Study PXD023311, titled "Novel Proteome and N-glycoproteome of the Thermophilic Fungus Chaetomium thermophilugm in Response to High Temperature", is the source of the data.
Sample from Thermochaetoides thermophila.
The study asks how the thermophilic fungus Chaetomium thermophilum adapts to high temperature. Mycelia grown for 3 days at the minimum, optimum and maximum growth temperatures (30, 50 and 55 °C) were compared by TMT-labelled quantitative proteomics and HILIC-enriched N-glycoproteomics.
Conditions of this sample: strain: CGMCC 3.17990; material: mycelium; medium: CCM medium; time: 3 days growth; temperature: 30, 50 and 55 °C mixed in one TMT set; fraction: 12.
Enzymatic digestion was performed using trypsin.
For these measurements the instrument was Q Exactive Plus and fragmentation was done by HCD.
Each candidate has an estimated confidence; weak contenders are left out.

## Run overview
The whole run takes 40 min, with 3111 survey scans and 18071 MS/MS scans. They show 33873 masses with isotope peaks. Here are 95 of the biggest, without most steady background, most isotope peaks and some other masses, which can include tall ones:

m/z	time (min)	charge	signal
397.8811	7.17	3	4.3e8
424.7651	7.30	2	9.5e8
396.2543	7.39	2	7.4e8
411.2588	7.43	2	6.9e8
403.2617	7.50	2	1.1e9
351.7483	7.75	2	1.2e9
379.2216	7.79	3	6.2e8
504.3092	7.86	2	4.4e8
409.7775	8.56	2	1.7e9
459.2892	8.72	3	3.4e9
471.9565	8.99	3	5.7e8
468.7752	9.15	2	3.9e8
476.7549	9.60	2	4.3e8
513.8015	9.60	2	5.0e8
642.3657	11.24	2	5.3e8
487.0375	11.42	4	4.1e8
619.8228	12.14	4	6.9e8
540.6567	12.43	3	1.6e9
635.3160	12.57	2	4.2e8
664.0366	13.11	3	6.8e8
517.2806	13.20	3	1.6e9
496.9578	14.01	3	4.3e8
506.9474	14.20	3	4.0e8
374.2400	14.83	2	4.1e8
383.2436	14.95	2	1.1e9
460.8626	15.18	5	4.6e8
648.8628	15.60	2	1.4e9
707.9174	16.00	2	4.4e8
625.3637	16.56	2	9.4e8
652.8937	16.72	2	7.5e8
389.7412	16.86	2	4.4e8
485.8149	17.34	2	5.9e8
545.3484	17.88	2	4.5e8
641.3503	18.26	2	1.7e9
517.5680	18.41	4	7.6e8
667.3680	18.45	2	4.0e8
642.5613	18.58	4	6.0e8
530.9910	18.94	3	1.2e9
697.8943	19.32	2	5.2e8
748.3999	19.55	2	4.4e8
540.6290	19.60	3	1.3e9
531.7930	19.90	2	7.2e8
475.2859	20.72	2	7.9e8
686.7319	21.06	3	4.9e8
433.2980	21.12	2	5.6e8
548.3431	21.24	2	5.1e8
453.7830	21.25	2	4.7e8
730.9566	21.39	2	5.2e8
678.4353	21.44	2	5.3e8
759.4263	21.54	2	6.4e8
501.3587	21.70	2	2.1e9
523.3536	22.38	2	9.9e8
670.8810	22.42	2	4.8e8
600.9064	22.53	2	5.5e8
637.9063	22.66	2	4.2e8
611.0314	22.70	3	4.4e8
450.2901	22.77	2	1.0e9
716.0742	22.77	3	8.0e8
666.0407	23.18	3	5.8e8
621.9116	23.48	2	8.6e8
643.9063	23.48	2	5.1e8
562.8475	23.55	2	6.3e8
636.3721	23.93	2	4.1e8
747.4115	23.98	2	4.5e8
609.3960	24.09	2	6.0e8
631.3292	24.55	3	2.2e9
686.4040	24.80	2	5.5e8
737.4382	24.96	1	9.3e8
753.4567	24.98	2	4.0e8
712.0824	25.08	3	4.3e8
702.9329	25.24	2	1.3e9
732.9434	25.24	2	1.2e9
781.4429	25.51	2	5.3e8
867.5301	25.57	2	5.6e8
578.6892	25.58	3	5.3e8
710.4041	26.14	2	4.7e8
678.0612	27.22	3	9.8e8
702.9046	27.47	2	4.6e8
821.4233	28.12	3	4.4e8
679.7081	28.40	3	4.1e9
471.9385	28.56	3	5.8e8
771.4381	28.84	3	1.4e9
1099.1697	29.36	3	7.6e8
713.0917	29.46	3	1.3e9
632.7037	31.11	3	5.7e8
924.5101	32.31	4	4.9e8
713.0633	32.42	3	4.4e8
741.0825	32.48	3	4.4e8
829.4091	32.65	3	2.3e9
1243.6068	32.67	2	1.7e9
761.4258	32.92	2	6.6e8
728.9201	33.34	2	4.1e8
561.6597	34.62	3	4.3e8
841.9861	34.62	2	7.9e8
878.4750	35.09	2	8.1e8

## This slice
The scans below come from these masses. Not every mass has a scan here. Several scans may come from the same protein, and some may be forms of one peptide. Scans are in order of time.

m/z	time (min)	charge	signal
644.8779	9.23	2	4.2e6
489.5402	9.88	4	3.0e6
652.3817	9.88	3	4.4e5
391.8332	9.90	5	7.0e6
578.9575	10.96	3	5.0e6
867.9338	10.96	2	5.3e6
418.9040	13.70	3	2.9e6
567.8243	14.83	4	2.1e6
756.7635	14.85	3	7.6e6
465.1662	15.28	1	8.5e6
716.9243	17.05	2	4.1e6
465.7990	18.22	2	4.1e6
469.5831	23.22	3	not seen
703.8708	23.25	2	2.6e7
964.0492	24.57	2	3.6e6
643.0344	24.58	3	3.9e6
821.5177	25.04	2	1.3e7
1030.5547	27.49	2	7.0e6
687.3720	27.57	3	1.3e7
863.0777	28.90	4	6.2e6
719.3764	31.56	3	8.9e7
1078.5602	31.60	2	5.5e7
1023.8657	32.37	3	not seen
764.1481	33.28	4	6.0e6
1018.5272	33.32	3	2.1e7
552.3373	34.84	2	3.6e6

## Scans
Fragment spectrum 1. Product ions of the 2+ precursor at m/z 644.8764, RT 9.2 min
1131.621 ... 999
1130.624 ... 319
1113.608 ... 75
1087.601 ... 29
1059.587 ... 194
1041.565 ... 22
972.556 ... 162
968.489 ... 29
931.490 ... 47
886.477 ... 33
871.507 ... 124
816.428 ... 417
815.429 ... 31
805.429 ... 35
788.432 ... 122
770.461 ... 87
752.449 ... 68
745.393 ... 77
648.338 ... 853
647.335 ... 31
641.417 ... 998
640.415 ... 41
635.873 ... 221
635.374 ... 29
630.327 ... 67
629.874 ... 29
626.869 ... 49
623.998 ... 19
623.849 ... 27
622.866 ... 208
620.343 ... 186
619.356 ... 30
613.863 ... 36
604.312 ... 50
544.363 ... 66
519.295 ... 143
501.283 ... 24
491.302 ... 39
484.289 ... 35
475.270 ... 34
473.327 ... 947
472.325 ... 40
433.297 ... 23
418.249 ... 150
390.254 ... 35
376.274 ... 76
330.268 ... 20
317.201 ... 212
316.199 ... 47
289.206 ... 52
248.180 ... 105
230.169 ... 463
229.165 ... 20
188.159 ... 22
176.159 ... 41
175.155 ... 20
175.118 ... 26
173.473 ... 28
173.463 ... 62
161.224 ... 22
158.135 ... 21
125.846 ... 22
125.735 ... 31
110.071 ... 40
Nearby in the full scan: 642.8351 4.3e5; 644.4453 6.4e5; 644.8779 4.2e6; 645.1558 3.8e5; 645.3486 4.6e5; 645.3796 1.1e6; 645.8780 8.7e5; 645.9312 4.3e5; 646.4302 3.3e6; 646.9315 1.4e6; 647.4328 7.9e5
Suggested sequence: [+229.1629]-STTEPAPK[+229.1629]
ID confidence: 0.99
From: BTB domain-containing protein (CTHT_0050450, G0SD17, Chaetomium thermophilum)
Peak assignments:
376.274 → y1
473.327 → y2
544.363 → y3
641.417 → y4
770.461 → y5
871.507 → y6
972.556 → y7
317.201 → b1
418.249 → b2
519.295 → b3
648.338 → b4
745.393 → b5
816.428 → b6
752.449 → y5-H2O
501.283 → b3-H2O
630.327 → b4-H2O
289.206 → a1
390.254 → a2
491.302 → a3
620.343 → a4
788.432 → a6
635.873 → p-H2O 2+
230.169 → cleaved tag

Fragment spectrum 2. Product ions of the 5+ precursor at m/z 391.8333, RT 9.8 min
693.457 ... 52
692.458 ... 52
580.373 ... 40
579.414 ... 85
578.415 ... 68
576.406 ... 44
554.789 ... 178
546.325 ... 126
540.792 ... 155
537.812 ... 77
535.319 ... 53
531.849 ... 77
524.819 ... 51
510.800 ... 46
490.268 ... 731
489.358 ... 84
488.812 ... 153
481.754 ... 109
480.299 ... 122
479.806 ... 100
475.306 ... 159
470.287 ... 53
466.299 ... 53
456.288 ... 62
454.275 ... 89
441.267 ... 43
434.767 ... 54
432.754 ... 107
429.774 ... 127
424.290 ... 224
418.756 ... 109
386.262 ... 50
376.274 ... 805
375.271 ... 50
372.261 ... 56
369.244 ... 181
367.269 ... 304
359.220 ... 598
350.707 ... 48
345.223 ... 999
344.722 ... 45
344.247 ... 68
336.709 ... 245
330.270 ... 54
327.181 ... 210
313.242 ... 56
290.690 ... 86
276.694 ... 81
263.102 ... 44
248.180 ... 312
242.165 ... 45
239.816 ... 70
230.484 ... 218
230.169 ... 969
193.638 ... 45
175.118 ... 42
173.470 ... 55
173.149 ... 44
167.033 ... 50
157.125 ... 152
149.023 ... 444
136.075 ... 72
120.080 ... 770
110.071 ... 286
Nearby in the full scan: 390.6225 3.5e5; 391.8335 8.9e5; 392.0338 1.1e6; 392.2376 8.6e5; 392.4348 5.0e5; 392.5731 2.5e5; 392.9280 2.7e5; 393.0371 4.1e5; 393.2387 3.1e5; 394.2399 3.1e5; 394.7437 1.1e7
Suggested sequence: [+229.1629]-RPPHFDENK[+229.1629]K[+229.1629]
ID confidence: 0.99
From: Probable dipeptidyl-aminopeptidase B (CTHT_0073090, G0SHR4, Chaetomium thermophilum)
Peak assignments:
376.274 → y1
367.269 → y2 2+
424.290 → y3 2+
488.812 → y4 2+
546.325 → y5 2+
193.638 → b1 2+
242.165 → b2 2+
580.373 → b3
290.690 → b3 2+
359.220 → b4 2+
239.816 → b4 3+
432.754 → b5 2+
490.268 → b6 2+
327.181 → b6 3+
554.789 → b7 2+
479.806 → y4-H2O 2+
480.299 → y4-NH3 2+
537.812 → y5-NH3 2+
466.299 → b2-NH3
350.707 → b4-NH3 2+
481.754 → b6-NH3 2+
263.102 → int(FD)
110.071 → Imm-H
120.080 → Imm-F
230.169 → cleaved tag

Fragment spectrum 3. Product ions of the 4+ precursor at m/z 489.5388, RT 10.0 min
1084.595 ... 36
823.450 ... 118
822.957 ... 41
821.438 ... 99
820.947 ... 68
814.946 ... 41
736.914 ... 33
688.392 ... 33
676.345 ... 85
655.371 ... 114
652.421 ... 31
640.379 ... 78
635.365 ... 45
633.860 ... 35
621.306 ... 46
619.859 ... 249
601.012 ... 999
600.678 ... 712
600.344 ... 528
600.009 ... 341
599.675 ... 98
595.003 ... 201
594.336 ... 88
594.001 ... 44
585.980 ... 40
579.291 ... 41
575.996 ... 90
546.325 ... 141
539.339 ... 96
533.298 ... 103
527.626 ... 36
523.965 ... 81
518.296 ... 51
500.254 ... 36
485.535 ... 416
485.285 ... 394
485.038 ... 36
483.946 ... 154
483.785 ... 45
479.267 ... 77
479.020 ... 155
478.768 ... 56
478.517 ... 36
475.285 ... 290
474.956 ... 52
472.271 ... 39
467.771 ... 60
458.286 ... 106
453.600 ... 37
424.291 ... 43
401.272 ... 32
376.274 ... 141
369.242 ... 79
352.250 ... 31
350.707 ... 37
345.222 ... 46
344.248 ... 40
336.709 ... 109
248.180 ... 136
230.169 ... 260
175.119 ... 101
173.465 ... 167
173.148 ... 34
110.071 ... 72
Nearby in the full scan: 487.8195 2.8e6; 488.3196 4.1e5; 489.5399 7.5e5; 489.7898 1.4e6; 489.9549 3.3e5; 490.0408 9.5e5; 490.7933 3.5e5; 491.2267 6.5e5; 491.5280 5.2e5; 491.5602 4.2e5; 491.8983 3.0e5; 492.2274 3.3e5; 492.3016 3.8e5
The same neutral mass as scan 2, in a different charge state and at about the same time. The peaks in common include scan 2's y1, y3 2+ and y5 2+.
Suggested sequence: [+229.1629]-RPPHFDENK[+229.1629]K[+229.1629]
ID confidence: 0.99
From: Probable dipeptidyl-aminopeptidase B (CTHT_0073090, G0SHR4, Chaetomium thermophilum)
Peak assignments:
376.274 → y1
424.291 → y3 2+
546.325 → y5 2+
619.859 → y6 2+
688.392 → y7 2+
736.914 → y8 2+
523.965 → y9 3+
350.707 → b4-NH3 2+
485.038 → p-H2O 4+
485.285 → p-NH3 4+
110.071 → Imm-H
230.169 → cleaved tag
485.535 → p-NH3 4+ isotope

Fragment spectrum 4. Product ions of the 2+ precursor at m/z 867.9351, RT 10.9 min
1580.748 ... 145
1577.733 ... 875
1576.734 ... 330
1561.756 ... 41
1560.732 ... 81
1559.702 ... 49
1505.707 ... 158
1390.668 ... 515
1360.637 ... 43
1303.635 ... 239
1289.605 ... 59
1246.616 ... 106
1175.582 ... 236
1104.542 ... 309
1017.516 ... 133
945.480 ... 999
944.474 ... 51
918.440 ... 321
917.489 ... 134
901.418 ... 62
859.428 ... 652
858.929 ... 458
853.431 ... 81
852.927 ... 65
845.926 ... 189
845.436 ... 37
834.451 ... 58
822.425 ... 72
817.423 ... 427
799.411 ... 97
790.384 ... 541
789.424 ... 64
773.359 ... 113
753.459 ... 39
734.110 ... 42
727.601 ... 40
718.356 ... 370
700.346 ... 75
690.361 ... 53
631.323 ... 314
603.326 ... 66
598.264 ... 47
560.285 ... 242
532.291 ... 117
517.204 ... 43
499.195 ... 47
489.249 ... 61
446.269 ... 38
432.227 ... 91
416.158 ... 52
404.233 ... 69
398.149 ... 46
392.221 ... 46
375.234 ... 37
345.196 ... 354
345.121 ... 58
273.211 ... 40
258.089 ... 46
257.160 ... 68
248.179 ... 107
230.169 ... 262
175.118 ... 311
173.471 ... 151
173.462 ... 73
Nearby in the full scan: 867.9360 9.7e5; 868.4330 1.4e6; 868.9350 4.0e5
Suggested sequence: [+229.1629]-DSGAASVQPC[+57.0215]SATVR
ID confidence: 0.99
From: BTB domain-containing protein (CTHT_0050450, G0SD17, Chaetomium thermophilum)
Peak assignments:
175.118 → y1
375.234 → y3
446.269 → y4
790.384 → y7
918.440 → y8
1017.516 → y9
1104.542 → y10
1175.582 → y11
1246.616 → y12
1303.635 → y13
1390.668 → y14
345.196 → b1
432.227 → b2
489.249 → b3
560.285 → b4
631.323 → b5
718.356 → b6
817.423 → b7
945.480 → b8
1289.605 → b11
1360.637 → b12
257.160 → y2-NH3
773.359 → y7-NH3
901.418 → y8-NH3
700.346 → b6-H2O
799.411 → b7-H2O
404.233 → a2
532.291 → a4
603.326 → a5
690.361 → a6
789.424 → a7
917.489 → a8
858.929 → p-H2O 2+
258.089 → int(PC[+57.0215])
345.121 → int(PC[+57.0215]S)
416.158 → int(PC[+57.0215]SA)
517.204 → int(PC[+57.0215]SAT)
230.169 → cleaved tag
859.428 → p-H2O 2+ isotope

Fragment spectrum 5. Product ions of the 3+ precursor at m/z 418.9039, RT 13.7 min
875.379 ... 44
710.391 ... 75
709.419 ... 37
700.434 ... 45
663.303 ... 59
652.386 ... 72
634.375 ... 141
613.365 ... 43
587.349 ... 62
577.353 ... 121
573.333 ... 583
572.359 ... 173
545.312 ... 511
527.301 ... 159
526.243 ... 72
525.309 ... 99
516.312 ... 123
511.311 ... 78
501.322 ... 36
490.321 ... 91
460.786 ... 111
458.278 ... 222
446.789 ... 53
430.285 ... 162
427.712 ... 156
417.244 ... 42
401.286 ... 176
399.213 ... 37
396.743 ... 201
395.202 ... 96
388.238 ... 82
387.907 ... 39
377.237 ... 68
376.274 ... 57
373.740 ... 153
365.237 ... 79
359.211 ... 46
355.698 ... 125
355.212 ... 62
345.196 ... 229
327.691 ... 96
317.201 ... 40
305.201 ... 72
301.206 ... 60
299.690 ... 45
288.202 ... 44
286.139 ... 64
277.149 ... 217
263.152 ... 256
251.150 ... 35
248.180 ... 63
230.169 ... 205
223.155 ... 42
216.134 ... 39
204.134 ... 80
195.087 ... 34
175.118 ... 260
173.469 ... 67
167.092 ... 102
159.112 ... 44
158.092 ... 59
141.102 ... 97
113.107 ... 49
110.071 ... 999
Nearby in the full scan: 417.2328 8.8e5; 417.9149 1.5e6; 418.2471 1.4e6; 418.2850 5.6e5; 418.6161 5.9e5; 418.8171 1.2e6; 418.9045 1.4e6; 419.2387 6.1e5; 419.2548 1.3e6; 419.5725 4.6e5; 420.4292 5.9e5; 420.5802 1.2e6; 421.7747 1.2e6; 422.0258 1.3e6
Suggested sequence: [+229.1629]-DISHGDLIR
ID confidence: 0.99
From: Alpha-L-arabinofuranosidase (CTHT_0034750, G0S6F6, Chaetomium thermophilum)
Peak assignments:
175.118 → y1
288.202 → y2
401.286 → y3
516.312 → y4
573.333 → y5
710.391 → y6
355.698 → y6 2+
399.213 → y7 2+
345.196 → b1
458.278 → b2
545.312 → b3
427.712 → b6 2+
158.092 → y1-NH3
527.301 → b3-H2O
317.201 → a1
430.285 → a2
167.092 → int(HG-CO)
195.087 → int(HG)
286.139 → int(GDL)
395.202 → int(ISHG)
110.071 → Imm-H
230.169 → cleaved tag

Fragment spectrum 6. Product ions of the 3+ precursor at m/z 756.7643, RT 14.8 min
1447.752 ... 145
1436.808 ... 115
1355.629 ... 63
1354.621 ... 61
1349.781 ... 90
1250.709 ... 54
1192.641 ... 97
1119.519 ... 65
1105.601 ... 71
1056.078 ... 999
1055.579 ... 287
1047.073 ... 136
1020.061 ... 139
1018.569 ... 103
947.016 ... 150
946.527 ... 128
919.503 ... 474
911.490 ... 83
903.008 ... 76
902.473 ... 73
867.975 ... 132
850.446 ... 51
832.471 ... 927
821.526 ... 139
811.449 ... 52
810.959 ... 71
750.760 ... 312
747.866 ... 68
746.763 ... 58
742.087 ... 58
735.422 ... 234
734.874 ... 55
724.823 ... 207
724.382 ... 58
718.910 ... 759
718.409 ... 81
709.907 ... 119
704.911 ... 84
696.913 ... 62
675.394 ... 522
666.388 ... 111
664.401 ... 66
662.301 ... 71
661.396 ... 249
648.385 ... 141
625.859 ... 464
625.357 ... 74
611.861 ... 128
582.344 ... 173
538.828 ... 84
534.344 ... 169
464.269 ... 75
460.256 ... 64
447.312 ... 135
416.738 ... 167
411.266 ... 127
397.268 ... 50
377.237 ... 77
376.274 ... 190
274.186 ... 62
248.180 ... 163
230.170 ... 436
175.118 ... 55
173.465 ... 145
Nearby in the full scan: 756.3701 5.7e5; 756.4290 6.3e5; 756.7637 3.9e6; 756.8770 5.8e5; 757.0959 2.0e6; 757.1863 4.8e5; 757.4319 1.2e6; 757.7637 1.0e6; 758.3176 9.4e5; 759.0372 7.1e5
Suggested sequence: [+229.1629]-FSK[+229.1629]PGTSSVSPSNSAK[+229.1629]
ID confidence: 0.99
From: Uncharacterized protein (CTHT_0017930, G0S2P1, Chaetomium thermophilum)
Peak assignments:
376.274 → y1
447.312 → y2
534.344 → y3
648.385 → y4
735.422 → y5
832.471 → y6
416.738 → y6 2+
919.503 → y7
460.256 → y7 2+
1018.569 → y8
1105.601 → y9
1192.641 → y10
1447.752 → y13
724.382 → y13 2+
903.008 → y14 2+
946.527 → y15 2+
377.237 → b1
464.269 → b2
821.526 → b3
411.266 → b3 2+
538.828 → b6 2+
582.344 → b7 2+
1250.709 → b8
625.859 → b8 2+
1349.781 → b9
675.394 → b9 2+
1436.808 → b10
718.910 → b10 2+
810.959 → b12 2+
867.975 → b13 2+
911.490 → b14 2+
947.016 → b15 2+
902.473 → y7-NH3
666.388 → b9-H2O 2+
709.907 → b10-H2O 2+
750.760 → p-H2O 3+
230.170 → cleaved tag

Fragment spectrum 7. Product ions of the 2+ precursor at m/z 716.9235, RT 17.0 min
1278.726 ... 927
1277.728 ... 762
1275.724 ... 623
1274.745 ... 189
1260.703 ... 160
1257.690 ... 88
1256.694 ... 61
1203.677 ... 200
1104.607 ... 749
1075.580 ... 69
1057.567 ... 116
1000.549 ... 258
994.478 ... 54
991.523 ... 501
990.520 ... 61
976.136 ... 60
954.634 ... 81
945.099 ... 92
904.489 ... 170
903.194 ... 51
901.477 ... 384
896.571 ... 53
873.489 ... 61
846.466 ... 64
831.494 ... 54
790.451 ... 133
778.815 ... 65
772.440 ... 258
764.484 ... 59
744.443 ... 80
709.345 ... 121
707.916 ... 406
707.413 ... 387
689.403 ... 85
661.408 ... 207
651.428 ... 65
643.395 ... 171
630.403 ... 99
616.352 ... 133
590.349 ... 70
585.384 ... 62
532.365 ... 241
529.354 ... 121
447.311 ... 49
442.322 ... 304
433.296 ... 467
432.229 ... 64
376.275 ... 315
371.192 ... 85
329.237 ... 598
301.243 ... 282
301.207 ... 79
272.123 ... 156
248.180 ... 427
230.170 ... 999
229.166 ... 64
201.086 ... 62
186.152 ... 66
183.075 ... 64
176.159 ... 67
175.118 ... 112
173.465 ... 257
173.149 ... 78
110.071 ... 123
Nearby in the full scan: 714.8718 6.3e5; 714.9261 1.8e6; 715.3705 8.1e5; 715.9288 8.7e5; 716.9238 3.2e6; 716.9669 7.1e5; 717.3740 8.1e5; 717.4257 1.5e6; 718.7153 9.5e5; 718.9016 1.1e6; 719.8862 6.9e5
Suggested sequence: [+229.1629]-VLSNEEVGK[+229.1629]
ID confidence: 0.99
From: propanoyl-CoA C-acyltransferase (CTHT_0001440, G0RZ23, Chaetomium thermophilum)
Peak assignments:
376.275 → y1
433.296 → y2
532.365 → y3
661.408 → y4
790.451 → y5
904.489 → y6
991.523 → y7
1104.607 → y8
329.237 → b1
442.322 → b2
529.354 → b3
643.395 → b4
772.440 → b5
901.477 → b6
1000.549 → b7
1057.567 → b8
301.243 → a1
744.443 → a5
873.489 → a6
707.916 → p-H2O 2+
230.170 → cleaved tag

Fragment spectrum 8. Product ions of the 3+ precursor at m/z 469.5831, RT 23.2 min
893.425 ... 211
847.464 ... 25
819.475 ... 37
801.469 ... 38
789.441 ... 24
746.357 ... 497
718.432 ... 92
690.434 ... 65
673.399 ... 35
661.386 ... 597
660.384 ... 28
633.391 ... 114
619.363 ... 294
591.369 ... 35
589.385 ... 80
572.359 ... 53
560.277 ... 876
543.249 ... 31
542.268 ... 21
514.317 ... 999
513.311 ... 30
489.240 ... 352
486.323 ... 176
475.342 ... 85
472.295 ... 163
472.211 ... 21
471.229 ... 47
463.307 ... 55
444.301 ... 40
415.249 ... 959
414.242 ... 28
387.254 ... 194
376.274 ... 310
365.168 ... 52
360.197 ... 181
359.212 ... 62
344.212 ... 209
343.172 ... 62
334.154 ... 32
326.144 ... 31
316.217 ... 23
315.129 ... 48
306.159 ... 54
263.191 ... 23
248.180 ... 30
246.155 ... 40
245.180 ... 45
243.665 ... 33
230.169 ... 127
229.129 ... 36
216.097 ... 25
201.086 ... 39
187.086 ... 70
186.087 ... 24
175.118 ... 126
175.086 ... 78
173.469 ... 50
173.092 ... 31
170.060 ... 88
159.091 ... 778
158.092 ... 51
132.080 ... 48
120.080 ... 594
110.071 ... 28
Suggested sequence: [+229.1629]-NAVFWAENAR
ID confidence: 0.99
From: Acylphosphatase-like domain-containing protein (CTHT_0009720, G0S0E4, Chaetomium thermophilum)
Peak assignments:
175.118 → y1
246.155 → y2
360.197 → y3
489.240 → y4
560.277 → y5
746.357 → y6
893.425 → y7
344.212 → b1
415.249 → b2
514.317 → b3
661.386 → b4
847.464 → b5
158.092 → y1-NH3
229.129 → y2-NH3
343.172 → y3-NH3
471.229 → y4-H2O
472.211 → y4-NH3
542.268 → y5-H2O
543.249 → y5-NH3
365.168 → y6-NH3 2+
316.217 → a1
387.254 → a2
486.323 → a3
633.391 → a4
173.092 → int(AE-CO)
186.087 → int(NA)
201.086 → int(AE)
306.159 → int(FW-CO)
315.129 → int(AEN)
334.154 → int(FW)
120.080 → Imm-F
159.091 → Imm-W
230.169 → cleaved tag

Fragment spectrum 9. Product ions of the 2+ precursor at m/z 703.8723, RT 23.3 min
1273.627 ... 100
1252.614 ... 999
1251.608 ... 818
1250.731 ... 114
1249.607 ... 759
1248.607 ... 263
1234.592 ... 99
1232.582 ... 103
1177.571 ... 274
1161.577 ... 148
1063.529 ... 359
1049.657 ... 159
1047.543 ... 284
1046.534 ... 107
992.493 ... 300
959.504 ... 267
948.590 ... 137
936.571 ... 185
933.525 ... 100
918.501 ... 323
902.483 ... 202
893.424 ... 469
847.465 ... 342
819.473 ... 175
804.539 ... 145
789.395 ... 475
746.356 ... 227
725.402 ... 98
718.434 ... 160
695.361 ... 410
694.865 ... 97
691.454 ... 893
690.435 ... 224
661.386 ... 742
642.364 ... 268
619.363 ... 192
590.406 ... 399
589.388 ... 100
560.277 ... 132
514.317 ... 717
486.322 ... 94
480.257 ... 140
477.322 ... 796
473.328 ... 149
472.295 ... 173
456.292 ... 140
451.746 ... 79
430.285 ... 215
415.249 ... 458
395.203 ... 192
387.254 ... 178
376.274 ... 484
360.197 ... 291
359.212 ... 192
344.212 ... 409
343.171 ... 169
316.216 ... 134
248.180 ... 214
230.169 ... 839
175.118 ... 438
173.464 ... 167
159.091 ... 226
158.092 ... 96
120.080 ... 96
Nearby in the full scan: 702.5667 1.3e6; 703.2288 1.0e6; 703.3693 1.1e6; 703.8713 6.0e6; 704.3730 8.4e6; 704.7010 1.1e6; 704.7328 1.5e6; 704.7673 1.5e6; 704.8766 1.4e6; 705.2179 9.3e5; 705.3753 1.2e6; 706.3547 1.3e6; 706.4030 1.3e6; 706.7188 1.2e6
The same neutral mass as scan 8, at another charge and at about the same time. The peaks in common include scan 8's b3, b4, b5, y1, y3, y5, y6 and y7.
Suggested sequence: [+229.1629]-NAVFWAENAR
ID confidence: 0.99
From: Acylphosphatase-like domain-containing protein (CTHT_0009720, G0S0E4, Chaetomium thermophilum)
Peak assignments:
175.118 → y1
360.197 → y3
560.277 → y5
746.356 → y6
893.424 → y7
992.493 → y8
1063.529 → y9
344.212 → b1
415.249 → b2
514.317 → b3
661.386 → b4
847.465 → b5
918.501 → b6
1047.543 → b7
1161.577 → b8
158.092 → y1-NH3
343.171 → y3-NH3
316.216 → a1
387.254 → a2
486.322 → a3
819.473 → a5
694.865 → p-H2O 2+
695.361 → p-NH3 2+
120.080 → Imm-F
159.091 → Imm-W
230.169 → cleaved tag

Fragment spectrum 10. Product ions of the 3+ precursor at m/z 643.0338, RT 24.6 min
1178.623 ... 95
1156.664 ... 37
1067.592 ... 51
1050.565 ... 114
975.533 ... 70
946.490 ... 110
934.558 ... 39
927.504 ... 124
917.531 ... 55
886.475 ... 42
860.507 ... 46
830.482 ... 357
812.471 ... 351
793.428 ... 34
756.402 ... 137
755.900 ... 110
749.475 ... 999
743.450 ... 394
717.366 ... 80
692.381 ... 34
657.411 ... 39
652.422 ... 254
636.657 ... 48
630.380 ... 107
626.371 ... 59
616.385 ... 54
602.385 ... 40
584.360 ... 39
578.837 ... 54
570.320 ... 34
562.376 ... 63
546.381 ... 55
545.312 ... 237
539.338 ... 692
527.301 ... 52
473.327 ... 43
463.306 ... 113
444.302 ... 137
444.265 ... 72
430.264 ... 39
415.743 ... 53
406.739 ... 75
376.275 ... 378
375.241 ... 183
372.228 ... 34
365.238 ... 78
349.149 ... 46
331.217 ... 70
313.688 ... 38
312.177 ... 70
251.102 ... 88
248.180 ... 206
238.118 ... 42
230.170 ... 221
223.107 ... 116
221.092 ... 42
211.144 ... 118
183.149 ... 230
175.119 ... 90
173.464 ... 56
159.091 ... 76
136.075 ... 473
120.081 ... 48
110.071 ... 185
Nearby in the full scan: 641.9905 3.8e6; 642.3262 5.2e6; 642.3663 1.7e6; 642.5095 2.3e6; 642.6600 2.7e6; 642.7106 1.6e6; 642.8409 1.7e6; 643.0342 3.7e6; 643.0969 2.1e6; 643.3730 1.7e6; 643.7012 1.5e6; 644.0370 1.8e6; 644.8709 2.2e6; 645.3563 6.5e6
Suggested sequence: [+229.1629]-DVTVVSYGQPLYK[+229.1629]
ID confidence: 0.99
From: 2-oxoisovalerate dehydrogenase subunit beta, mitochondrial (CTHT_0041430, P9WF02, Chaetomium thermophilum)
Peak assignments:
376.275 → y1
539.338 → y2
652.422 → y3
749.475 → y4
375.241 → y4 2+
934.558 → y6
444.265 → b2
545.312 → b3
743.450 → b5
830.482 → b6
1050.565 → b8
1178.623 → b9
860.507 → y5-NH3
917.531 → y6-NH3
527.301 → b3-H2O
626.371 → b4-H2O
812.471 → b6-H2O
975.533 → b7-H2O
183.149 → int(PL-CO)
211.144 → int(PL)
221.092 → int(YG)
223.107 → int(SY-CO)
251.102 → int(SY)
349.149 → int(YGQ)
136.075 → Imm-Y
230.170 → cleaved tag

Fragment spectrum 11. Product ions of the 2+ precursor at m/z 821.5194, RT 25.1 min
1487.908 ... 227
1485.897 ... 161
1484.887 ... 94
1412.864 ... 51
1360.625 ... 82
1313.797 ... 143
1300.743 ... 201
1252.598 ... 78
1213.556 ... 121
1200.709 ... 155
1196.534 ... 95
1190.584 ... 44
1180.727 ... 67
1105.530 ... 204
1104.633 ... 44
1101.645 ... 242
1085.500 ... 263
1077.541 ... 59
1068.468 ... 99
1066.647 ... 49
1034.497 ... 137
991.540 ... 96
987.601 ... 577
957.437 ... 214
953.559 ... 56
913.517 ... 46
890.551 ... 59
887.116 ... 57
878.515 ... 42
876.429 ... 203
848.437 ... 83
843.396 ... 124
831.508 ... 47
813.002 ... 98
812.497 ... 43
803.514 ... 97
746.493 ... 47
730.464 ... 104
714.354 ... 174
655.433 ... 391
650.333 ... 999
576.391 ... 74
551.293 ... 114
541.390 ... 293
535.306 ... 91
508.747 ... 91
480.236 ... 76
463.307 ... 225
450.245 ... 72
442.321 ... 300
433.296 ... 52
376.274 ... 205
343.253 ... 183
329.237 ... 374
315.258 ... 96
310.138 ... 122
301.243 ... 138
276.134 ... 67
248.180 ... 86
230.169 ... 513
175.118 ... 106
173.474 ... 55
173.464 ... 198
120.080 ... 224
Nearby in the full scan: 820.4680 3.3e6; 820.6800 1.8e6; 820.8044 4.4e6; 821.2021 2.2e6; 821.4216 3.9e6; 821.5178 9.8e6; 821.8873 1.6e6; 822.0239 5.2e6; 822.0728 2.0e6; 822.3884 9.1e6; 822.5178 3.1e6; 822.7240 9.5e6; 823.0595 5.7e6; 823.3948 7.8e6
Suggested sequence: [+229.1629]-VLVNPSGGLISK[+229.1629]
ID confidence: 0.99
From: propanoyl-CoA C-acyltransferase (CTHT_0001440, G0RZ23, Chaetomium thermophilum)
Peak assignments:
376.274 → y1
463.307 → y2
576.391 → y3
746.493 → y5
803.514 → y6
890.551 → y7
987.601 → y8
1101.645 → y9
1200.709 → y10
1313.797 → y11
329.237 → b1
442.321 → b2
541.390 → b3
655.433 → b4
953.559 → b8
1066.647 → b9
301.243 → a1
813.002 → p-NH3 2+
230.169 → cleaved tag
Likely also present: [+229.1629]-GTFDPETGAFQQNEYTFQR, charge 3, m/z 822.39; its peaks: y1 175.118, y3 450.245, b3 535.306, y4 551.293, b4 650.333, y5 714.354, y6 843.396, b6 876.429, y7 957.437, b8 1034.497, y8 1085.500, b9 1105.530, y9 1213.556, b10 1252.598, y10 1360.625

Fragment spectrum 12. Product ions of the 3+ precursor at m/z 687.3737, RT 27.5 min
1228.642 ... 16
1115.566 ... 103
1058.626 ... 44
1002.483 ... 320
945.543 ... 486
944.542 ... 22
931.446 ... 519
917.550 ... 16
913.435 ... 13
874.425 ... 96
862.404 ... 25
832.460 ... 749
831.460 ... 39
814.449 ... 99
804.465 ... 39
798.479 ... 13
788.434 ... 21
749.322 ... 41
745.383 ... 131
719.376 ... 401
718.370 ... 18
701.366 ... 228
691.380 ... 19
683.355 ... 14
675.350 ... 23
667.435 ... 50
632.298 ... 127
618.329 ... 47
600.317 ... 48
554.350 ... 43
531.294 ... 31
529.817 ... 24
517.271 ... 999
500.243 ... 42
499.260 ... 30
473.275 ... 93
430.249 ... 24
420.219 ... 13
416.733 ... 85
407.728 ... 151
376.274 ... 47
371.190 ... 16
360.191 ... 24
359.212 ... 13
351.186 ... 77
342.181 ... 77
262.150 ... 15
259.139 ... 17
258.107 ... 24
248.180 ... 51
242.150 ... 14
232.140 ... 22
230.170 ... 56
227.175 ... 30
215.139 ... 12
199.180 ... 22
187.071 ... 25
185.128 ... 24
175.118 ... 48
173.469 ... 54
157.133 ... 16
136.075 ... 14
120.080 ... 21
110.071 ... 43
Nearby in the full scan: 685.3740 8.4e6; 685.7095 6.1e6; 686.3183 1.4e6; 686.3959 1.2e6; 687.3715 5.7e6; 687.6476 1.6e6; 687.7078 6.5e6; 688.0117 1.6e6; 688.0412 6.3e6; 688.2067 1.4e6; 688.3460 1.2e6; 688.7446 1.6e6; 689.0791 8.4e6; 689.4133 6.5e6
Suggested sequence: [+229.1629]-EATSTLLLAGEIDPSASR
ID confidence: 0.99
From: Uncharacterized protein (CTHT_0069290, G0SHA3, Chaetomium thermophilum)
Peak assignments:
175.118 → y1
262.150 → y2
420.219 → y4
517.271 → y5
259.139 → y5 2+
632.298 → y6
745.383 → y7
874.425 → y8
931.446 → y9
1002.483 → y10
1115.566 → y11
1228.642 → y12
359.212 → b1
430.249 → b2
531.294 → b3
618.329 → b4
719.376 → b5
832.460 → b6
945.543 → b7
1058.626 → b8
499.260 → y5-H2O
500.243 → y5-NH3
913.435 → y9-H2O
600.317 → b4-H2O
701.366 → b5-H2O
814.449 → b6-H2O
691.380 → a5
804.465 → a6
917.550 → a7
157.133 → int(LA-CO)
185.128 → int(LA)
187.071 → int(GE)
199.180 → int(LL-CO)
215.139 → int(TL)
227.175 → int(LL)
242.150 → int(LAG)
258.107 → int(AGE)
371.190 → int(LAGE)
230.170 → cleaved tag

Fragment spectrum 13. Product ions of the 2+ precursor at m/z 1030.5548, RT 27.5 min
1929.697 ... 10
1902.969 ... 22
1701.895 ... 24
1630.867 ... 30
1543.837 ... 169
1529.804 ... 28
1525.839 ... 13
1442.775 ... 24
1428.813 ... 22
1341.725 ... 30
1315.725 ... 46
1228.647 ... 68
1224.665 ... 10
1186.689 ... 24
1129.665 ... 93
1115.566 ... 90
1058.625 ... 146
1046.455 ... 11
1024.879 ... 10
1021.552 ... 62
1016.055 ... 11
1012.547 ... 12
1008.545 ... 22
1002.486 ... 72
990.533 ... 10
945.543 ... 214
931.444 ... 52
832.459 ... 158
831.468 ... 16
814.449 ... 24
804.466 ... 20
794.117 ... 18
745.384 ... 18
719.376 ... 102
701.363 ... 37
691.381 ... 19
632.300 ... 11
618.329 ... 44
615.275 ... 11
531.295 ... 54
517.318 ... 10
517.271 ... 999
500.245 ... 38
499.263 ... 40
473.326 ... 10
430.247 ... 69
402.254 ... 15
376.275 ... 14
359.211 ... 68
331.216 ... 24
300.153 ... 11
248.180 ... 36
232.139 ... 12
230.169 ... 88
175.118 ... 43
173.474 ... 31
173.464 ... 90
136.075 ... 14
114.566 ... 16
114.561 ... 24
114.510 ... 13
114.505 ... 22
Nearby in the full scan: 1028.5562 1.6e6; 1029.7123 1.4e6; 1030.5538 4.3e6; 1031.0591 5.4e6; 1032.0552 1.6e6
The same neutral mass as scan 12, at another charge and at about the same time. The peaks in common include scan 12's y1, y5, y6, y7, y9, y10, y11 and y12.
Suggested sequence: [+229.1629]-EATSTLLLAGEIDPSASR
ID confidence: 0.99
From: Uncharacterized protein (CTHT_0069290, G0SHA3, Chaetomium thermophilum)
Peak assignments:
175.118 → y1
517.271 → y5
632.300 → y6
745.384 → y7
931.444 → y9
1002.486 → y10
1115.566 → y11
1228.647 → y12
1341.725 → y13
1442.775 → y14
1529.804 → y15
1630.867 → y16
1701.895 → y17
359.211 → b1
430.247 → b2
531.295 → b3
618.329 → b4
719.376 → b5
832.459 → b6
945.543 → b7
1058.625 → b8
1129.665 → b9
1186.689 → b10
1315.725 → b11
1428.813 → b12
1543.837 → b13
499.263 → y5-H2O
500.245 → y5-NH3
615.275 → y6-NH3
701.363 → b5-H2O
814.449 → b6-H2O
1525.839 → b13-H2O
331.216 → a1
402.254 → a2
691.381 → a5
804.466 → a6
1021.552 → p-H2O 2+
300.153 → int(GEI)
230.169 → cleaved tag

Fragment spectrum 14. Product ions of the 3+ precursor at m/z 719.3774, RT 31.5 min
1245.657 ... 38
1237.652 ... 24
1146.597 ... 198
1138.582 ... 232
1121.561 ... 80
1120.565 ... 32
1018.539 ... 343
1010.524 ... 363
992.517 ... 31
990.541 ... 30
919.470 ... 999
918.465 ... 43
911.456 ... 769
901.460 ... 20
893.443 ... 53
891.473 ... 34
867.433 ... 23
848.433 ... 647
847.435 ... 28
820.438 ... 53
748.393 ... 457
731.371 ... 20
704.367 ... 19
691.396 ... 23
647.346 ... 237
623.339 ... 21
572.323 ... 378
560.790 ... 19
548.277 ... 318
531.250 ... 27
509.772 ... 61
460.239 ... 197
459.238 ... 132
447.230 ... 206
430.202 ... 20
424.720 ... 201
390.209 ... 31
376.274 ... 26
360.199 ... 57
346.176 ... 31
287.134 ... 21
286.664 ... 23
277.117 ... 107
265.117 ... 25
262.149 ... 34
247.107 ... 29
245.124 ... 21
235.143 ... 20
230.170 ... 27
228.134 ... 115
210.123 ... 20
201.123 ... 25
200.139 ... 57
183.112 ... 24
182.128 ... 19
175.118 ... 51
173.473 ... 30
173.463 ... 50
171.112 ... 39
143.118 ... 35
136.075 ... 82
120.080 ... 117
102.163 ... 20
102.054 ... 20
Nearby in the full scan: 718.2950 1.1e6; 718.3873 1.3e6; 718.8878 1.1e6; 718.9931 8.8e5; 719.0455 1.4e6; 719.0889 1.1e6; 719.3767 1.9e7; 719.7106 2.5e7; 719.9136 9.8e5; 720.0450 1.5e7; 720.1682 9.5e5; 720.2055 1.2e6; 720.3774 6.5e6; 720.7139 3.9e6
Suggested sequence: [+229.1629]-NDIFEAVQVYTVTGQSR
ID confidence: 0.99
From: Alpha-L-arabinofuranosidase (CTHT_0034750, G0S6F6, Chaetomium thermophilum)
Peak assignments:
175.118 → y1
262.149 → y2
390.209 → y3
447.230 → y4
548.277 → y5
647.346 → y6
748.393 → y7
911.456 → y8
1010.524 → y9
1138.582 → y10
1237.652 → y11
459.238 → b2
572.323 → b3
848.433 → b5
919.470 → b6
1018.539 → b7
1146.597 → b8
1245.657 → b9
245.124 → y2-NH3
430.202 → y4-NH3
531.250 → y5-NH3
731.371 → y7-NH3
893.443 → y8-H2O
992.517 → y9-H2O
1120.565 → y10-H2O
1121.561 → y10-NH3
560.790 → y10-H2O 2+
901.460 → b6-H2O
820.438 → a5
891.473 → a6
990.541 → a7
143.118 → int(AV-CO)
171.112 → int(AV)
183.112 → int(TV-H2O)
200.139 → int(VQ-CO)
201.123 → int(TV)
228.134 → int(VQ)
247.107 → int(YT-H2O)
265.117 → int(YT)
277.117 → int(FE)
287.134 → int(TGQ)
102.054 → Imm-E
120.080 → Imm-F
136.075 → Imm-Y
230.170 → cleaved tag

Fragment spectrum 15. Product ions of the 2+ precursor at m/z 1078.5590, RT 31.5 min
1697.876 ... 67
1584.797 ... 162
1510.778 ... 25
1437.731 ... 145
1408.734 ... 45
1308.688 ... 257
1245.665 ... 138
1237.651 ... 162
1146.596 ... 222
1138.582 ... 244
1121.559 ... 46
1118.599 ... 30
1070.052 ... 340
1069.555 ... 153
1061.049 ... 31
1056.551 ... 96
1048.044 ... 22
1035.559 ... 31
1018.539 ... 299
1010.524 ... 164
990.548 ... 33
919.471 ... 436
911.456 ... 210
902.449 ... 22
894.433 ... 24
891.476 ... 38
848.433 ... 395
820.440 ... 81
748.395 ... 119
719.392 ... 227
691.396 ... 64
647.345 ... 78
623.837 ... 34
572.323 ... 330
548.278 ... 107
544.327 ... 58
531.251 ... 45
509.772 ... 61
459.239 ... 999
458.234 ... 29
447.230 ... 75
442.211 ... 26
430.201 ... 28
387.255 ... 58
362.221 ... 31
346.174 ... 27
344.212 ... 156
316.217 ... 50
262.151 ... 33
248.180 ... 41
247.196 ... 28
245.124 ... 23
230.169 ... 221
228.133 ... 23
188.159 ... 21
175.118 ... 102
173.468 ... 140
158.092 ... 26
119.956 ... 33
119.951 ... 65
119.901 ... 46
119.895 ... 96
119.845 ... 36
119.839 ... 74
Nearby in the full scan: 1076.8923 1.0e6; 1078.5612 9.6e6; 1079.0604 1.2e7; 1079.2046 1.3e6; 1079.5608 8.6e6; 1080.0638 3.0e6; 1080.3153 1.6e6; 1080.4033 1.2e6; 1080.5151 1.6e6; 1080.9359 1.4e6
The same neutral mass as scan 14, at another charge and at about the same time. Recurring here: that scan's y4, y5, y6, y7, y8, y9, y10 and y11.
Suggested sequence: [+229.1629]-NDIFEAVQVYTVTGQSR
ID confidence: 0.99
From: Alpha-L-arabinofuranosidase (CTHT_0034750, G0S6F6, Chaetomium thermophilum)
Peak assignments:
175.118 → y1
262.151 → y2
447.230 → y4
548.278 → y5
647.345 → y6
748.395 → y7
911.456 → y8
1010.524 → y9
1138.582 → y10
1237.651 → y11
1308.688 → y12
1437.731 → y13
1584.797 → y14
1697.876 → y15
344.212 → b1
459.239 → b2
572.323 → b3
719.392 → b4
848.433 → b5
919.471 → b6
1018.539 → b7
1146.596 → b8
1245.665 → b9
1408.734 → b10
158.092 → y1-NH3
245.124 → y2-NH3
430.201 → y4-NH3
531.251 → y5-NH3
894.433 → y8-NH3
1121.559 → y10-NH3
442.211 → b2-NH3
902.449 → b6-NH3
316.217 → a1
544.327 → a3
691.396 → a4
820.440 → a5
891.476 → a6
990.548 → a7
1118.599 → a8
1069.555 → p-H2O 2+
1070.052 → p-NH3 2+
228.133 → int(VQ)
230.169 → cleaved tag

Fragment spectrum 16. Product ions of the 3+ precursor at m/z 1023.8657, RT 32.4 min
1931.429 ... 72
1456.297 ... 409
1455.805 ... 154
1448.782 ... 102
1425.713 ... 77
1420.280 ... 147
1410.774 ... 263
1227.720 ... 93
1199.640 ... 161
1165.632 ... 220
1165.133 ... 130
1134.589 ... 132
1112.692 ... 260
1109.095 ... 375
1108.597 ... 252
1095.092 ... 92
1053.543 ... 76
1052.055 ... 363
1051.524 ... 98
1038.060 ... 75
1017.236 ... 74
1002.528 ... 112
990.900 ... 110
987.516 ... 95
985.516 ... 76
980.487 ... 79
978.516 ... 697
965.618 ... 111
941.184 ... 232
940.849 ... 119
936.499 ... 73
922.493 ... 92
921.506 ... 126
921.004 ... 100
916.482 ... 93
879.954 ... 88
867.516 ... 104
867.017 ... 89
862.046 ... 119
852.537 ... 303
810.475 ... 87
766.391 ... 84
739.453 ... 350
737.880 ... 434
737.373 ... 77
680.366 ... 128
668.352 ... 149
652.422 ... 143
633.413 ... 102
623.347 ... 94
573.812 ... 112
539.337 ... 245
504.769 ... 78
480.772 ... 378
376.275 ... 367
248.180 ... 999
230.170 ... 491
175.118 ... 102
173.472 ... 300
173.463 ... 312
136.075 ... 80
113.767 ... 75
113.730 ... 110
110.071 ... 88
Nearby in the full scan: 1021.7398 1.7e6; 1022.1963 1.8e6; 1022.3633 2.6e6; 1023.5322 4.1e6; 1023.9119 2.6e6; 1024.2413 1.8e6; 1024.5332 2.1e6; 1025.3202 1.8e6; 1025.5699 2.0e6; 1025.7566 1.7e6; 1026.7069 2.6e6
Suggested sequence: [+229.1629]-EK[+229.1629]EDWVNN[+0.9840]GIGGLFAGATM[+15.9949]GLTTGR
ID confidence: 0.90
From: NADH-ubiquinone oxidoreductase-like protein (CTHT_0016630, G0S2B3, Chaetomium thermophilum)
Peak assignments:
175.118 → y1
980.487 → y10
1051.524 → y11
1425.713 → y15
480.772 → b4 2+
573.812 → b5 2+
623.347 → b6 2+
680.366 → b7 2+
737.880 → b8 2+
766.391 → b9 2+
879.954 → b12 2+
936.499 → b13 2+
916.482 → y10-CH4SO
987.516 → y11-CH4SO
1134.589 → y12-CH4SO
1002.528 → p-CH4SO 3+
230.170 → cleaved tag

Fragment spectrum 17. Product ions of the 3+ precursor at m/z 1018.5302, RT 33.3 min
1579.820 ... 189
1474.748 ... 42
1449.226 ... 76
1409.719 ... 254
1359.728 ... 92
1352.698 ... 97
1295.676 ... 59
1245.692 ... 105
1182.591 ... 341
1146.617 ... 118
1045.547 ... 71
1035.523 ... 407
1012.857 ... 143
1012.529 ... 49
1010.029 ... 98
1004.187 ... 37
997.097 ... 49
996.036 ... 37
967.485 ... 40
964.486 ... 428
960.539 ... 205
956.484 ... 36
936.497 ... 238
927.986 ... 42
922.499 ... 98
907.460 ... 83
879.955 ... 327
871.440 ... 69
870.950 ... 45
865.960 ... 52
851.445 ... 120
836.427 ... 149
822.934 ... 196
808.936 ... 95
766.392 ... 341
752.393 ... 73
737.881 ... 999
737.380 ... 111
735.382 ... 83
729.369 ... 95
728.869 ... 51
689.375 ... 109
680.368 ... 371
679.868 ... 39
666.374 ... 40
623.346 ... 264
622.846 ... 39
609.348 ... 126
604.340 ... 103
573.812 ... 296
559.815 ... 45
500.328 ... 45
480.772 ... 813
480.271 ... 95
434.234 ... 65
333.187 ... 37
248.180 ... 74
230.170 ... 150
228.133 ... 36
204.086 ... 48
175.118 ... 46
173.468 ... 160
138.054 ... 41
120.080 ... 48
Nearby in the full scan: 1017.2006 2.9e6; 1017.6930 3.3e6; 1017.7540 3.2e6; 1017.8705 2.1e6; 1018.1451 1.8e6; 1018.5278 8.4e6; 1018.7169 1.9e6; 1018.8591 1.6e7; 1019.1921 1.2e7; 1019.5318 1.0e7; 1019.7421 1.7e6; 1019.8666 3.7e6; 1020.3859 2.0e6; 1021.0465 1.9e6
Against scan 16, the neutral mass is about 16.01 Da lighter. Recurring here: scan 16's b5 2+, b6 2+, b7 2+, b8 2+, b9 2+, b12 2+, b13 2+ and y1. Moved by the same mass: scan 16's y10 to 964.486, y11 to 1035.523, y15 to 1409.719.
Suggested sequence: [+229.1629]-EK[+229.1629]EDWVNN[+0.9840]GIGGLFAGATMGLTTGR
ID confidence: 0.95
From: NADH-ubiquinone oxidoreductase-like protein (CTHT_0016630, G0S2B3, Chaetomium thermophilum)
Peak assignments:
175.118 → y1
333.187 → y3
434.234 → y4
604.340 → y6
735.382 → y7
836.427 → y8
907.460 → y9
964.486 → y10
1035.523 → y11
1182.591 → y12
1295.676 → y13
1352.698 → y14
1409.719 → y15
1579.820 → y17
960.539 → b4
480.772 → b4 2+
1146.617 → b5
573.812 → b5 2+
1245.692 → b6
623.346 → b6 2+
1359.728 → b7
680.368 → b7 2+
1474.748 → b8
737.881 → b8 2+
766.392 → b9 2+
822.934 → b10 2+
851.445 → b11 2+
879.955 → b12 2+
936.497 → b13 2+
1010.029 → b14 2+
1045.547 → b15 2+
728.869 → b8-H2O 2+
729.369 → b8-NH3 2+
870.950 → b12-H2O 2+
871.440 → b12-NH3 2+
927.986 → b13-NH3 2+
1012.529 → p-H2O 3+
1012.857 → p-NH3 3+
228.133 → int(GIG)
120.080 → Imm-F
230.170 → cleaved tag

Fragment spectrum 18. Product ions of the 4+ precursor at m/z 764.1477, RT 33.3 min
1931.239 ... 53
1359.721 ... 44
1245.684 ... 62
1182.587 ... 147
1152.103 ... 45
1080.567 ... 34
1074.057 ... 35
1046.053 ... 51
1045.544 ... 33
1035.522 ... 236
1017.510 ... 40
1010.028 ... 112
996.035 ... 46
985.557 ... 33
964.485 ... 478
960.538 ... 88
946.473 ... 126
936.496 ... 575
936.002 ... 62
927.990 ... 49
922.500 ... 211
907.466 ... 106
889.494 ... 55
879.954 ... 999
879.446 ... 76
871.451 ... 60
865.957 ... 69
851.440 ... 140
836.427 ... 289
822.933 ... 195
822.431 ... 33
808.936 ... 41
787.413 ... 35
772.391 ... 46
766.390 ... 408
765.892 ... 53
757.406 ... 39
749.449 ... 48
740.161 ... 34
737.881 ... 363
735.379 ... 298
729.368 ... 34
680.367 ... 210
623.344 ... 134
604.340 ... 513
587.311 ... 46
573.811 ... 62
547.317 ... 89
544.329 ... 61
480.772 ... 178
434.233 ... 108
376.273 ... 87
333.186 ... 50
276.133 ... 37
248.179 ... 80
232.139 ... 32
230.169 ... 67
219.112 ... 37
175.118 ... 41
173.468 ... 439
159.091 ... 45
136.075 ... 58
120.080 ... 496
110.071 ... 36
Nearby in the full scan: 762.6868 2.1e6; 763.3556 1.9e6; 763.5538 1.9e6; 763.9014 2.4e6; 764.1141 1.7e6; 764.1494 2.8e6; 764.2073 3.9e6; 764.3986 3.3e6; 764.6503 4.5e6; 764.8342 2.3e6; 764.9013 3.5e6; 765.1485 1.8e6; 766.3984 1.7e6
The same neutral mass as scan 17, at another charge and at about the same time. Recurring here: that scan's y4, y6, y7, y8, y9, y10, y11 and y12.
Suggested sequence: [+229.1629]-EK[+229.1629]EDWVNN[+0.9840]GIGGLFAGATMGLTTGR
ID confidence: 0.98
From: NADH-ubiquinone oxidoreductase-like protein (CTHT_0016630, G0S2B3, Chaetomium thermophilum)
Peak assignments:
175.118 → y1
232.139 → y2
333.186 → y3
434.233 → y4
547.317 → y5
604.340 → y6
735.379 → y7
836.427 → y8
907.466 → y9
964.485 → y10
1035.522 → y11
1182.587 → y12
960.538 → b4
480.772 → b4 2+
573.811 → b5 2+
1245.684 → b6
623.344 → b6 2+
1359.721 → b7
680.367 → b7 2+
737.881 → b8 2+
766.390 → b9 2+
822.933 → b10 2+
851.440 → b11 2+
879.954 → b12 2+
936.496 → b13 2+
1010.028 → b14 2+
1045.544 → b15 2+
1074.057 → b16 2+
587.311 → y6-NH3
946.473 → y10-H2O
1017.510 → y11-H2O
729.368 → b8-NH3 2+
927.990 → b13-NH3 2+
219.112 → int(FA)
276.133 → int(FAG)
120.080 → Imm-F
159.091 → Imm-W
230.169 → cleaved tag
1046.053 → b15 2+ isotope

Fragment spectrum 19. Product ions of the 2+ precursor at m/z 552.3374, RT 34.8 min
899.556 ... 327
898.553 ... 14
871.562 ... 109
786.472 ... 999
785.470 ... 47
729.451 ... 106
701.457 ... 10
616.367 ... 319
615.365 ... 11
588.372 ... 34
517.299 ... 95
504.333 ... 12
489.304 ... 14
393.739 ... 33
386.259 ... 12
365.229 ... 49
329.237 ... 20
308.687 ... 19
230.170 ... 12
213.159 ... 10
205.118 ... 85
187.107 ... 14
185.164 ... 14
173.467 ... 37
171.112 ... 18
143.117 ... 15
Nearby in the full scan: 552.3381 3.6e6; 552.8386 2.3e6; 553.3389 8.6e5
Suggested sequence: [+229.1629]-VGMVLGLVS
ID confidence: 0.99
From: Chitobiosyldiphosphodolichol beta-mannosyltransferase (CTHT_0035300, G0S6R2, Chaetomium thermophilum)
Peak assignments:
205.118 → y2
329.237 → b1
386.259 → b2
517.299 → b3
616.367 → b4
729.451 → b5
786.472 → b6
899.556 → b7
187.107 → y2-H2O
489.304 → a3
588.372 → a4
701.457 → a5
871.562 → a7
143.117 → int(LG-CO)
171.112 → int(LG)
185.164 → int(VL-CO)
213.159 → int(VL)
230.170 → cleaved tag

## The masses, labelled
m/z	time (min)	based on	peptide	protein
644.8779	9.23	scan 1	[+229.1629]-STTEPAPK[+229.1629]	BTB domain-containing protein (G0SD17)
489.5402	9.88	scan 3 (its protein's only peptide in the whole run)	[+229.1629]-RPPHFDENK[+229.1629]K[+229.1629]	Probable dipeptidyl-aminopeptidase B (G0SHR4) (rests on one peptide)
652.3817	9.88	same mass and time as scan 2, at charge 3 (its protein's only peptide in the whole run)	[+229.1629]-RPPHFDENK[+229.1629]K[+229.1629]	Probable dipeptidyl-aminopeptidase B (G0SHR4) (rests on one peptide)
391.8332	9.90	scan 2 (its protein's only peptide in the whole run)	[+229.1629]-RPPHFDENK[+229.1629]K[+229.1629]	Probable dipeptidyl-aminopeptidase B (G0SHR4) (rests on one peptide)
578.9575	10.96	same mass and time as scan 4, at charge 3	[+229.1629]-DSGAASVQPC[+57.0215]SATVR	BTB domain-containing protein (G0SD17)
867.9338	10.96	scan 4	[+229.1629]-DSGAASVQPC[+57.0215]SATVR	BTB domain-containing protein (G0SD17)
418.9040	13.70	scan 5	[+229.1629]-DISHGDLIR	Alpha-L-arabinofuranosidase (G0S6F6)
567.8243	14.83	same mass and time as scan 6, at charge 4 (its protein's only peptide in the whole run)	[+229.1629]-FSK[+229.1629]PGTSSVSPSNSAK[+229.1629]	Uncharacterized protein (G0S2P1) (rests on one peptide)
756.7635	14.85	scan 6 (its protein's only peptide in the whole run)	[+229.1629]-FSK[+229.1629]PGTSSVSPSNSAK[+229.1629]	Uncharacterized protein (G0S2P1) (rests on one peptide)
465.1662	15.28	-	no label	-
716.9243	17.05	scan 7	[+229.1629]-VLSNEEVGK[+229.1629]	propanoyl-CoA C-acyltransferase (G0RZ23)
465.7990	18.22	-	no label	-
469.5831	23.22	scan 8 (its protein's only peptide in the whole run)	[+229.1629]-NAVFWAENAR	Acylphosphatase-like domain-containing protein (G0S0E4) (rests on one peptide)
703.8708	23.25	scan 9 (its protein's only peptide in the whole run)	[+229.1629]-NAVFWAENAR	Acylphosphatase-like domain-containing protein (G0S0E4) (rests on one peptide)
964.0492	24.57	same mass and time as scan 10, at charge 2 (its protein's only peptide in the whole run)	[+229.1629]-DVTVVSYGQPLYK[+229.1629]	CTHT_0041430 (rests on one peptide)
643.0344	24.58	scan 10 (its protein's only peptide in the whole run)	[+229.1629]-DVTVVSYGQPLYK[+229.1629]	CTHT_0041430 (rests on one peptide)
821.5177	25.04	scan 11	[+229.1629]-VLVNPSGGLISK[+229.1629]	propanoyl-CoA C-acyltransferase (G0RZ23)
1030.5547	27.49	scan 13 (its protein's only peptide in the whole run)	[+229.1629]-EATSTLLLAGEIDPSASR	Uncharacterized protein (G0SHA3) (rests on one peptide)
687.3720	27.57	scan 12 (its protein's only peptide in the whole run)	[+229.1629]-EATSTLLLAGEIDPSASR	Uncharacterized protein (G0SHA3) (rests on one peptide)
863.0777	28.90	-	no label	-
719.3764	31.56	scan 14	[+229.1629]-NDIFEAVQVYTVTGQSR	Alpha-L-arabinofuranosidase (G0S6F6)
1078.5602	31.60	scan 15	[+229.1629]-NDIFEAVQVYTVTGQSR	Alpha-L-arabinofuranosidase (G0S6F6)
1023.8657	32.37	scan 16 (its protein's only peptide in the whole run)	[+229.1629]-EK[+229.1629]EDWVNN[+0.9840]GIGGLFAGATM[+15.9949]GLTTGR	NADH-ubiquinone oxidoreductase-like protein (G0S2B3) (rests on one peptide)
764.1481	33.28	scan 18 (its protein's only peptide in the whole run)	[+229.1629]-EK[+229.1629]EDWVNN[+0.9840]GIGGLFAGATMGLTTGR	NADH-ubiquinone oxidoreductase-like protein (G0S2B3) (rests on one peptide)
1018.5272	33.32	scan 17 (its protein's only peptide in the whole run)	[+229.1629]-EK[+229.1629]EDWVNN[+0.9840]GIGGLFAGATMGLTTGR	NADH-ubiquinone oxidoreductase-like protein (G0S2B3) (rests on one peptide)
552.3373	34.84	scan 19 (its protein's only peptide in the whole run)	[+229.1629]-VGMVLGLVS	Chitobiosyldiphosphodolichol beta-mannosyltransferase (G0S6R2) (rests on one peptide)

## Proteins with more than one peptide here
- Scans 1 and 4: 2 peptides of BTB domain-containing protein (CTHT_0050450, G0SD17, Chaetomium thermophilum). These scans cover residues 747-754 and 1131-1145 of its 1169 residues.
- Scans 5, 14 and 15: 2 peptides of Alpha-L-arabinofuranosidase (CTHT_0034750, G0S6F6, Chaetomium thermophilum). These scans cover residues 209-225 and 278-286 of its 1022 residues.
- Scans 7 and 11: 2 peptides of propanoyl-CoA C-acyltransferase (CTHT_0001440, G0RZ23, Chaetomium thermophilum). These scans cover residues 334-345 and 407-415 of its 462 residues.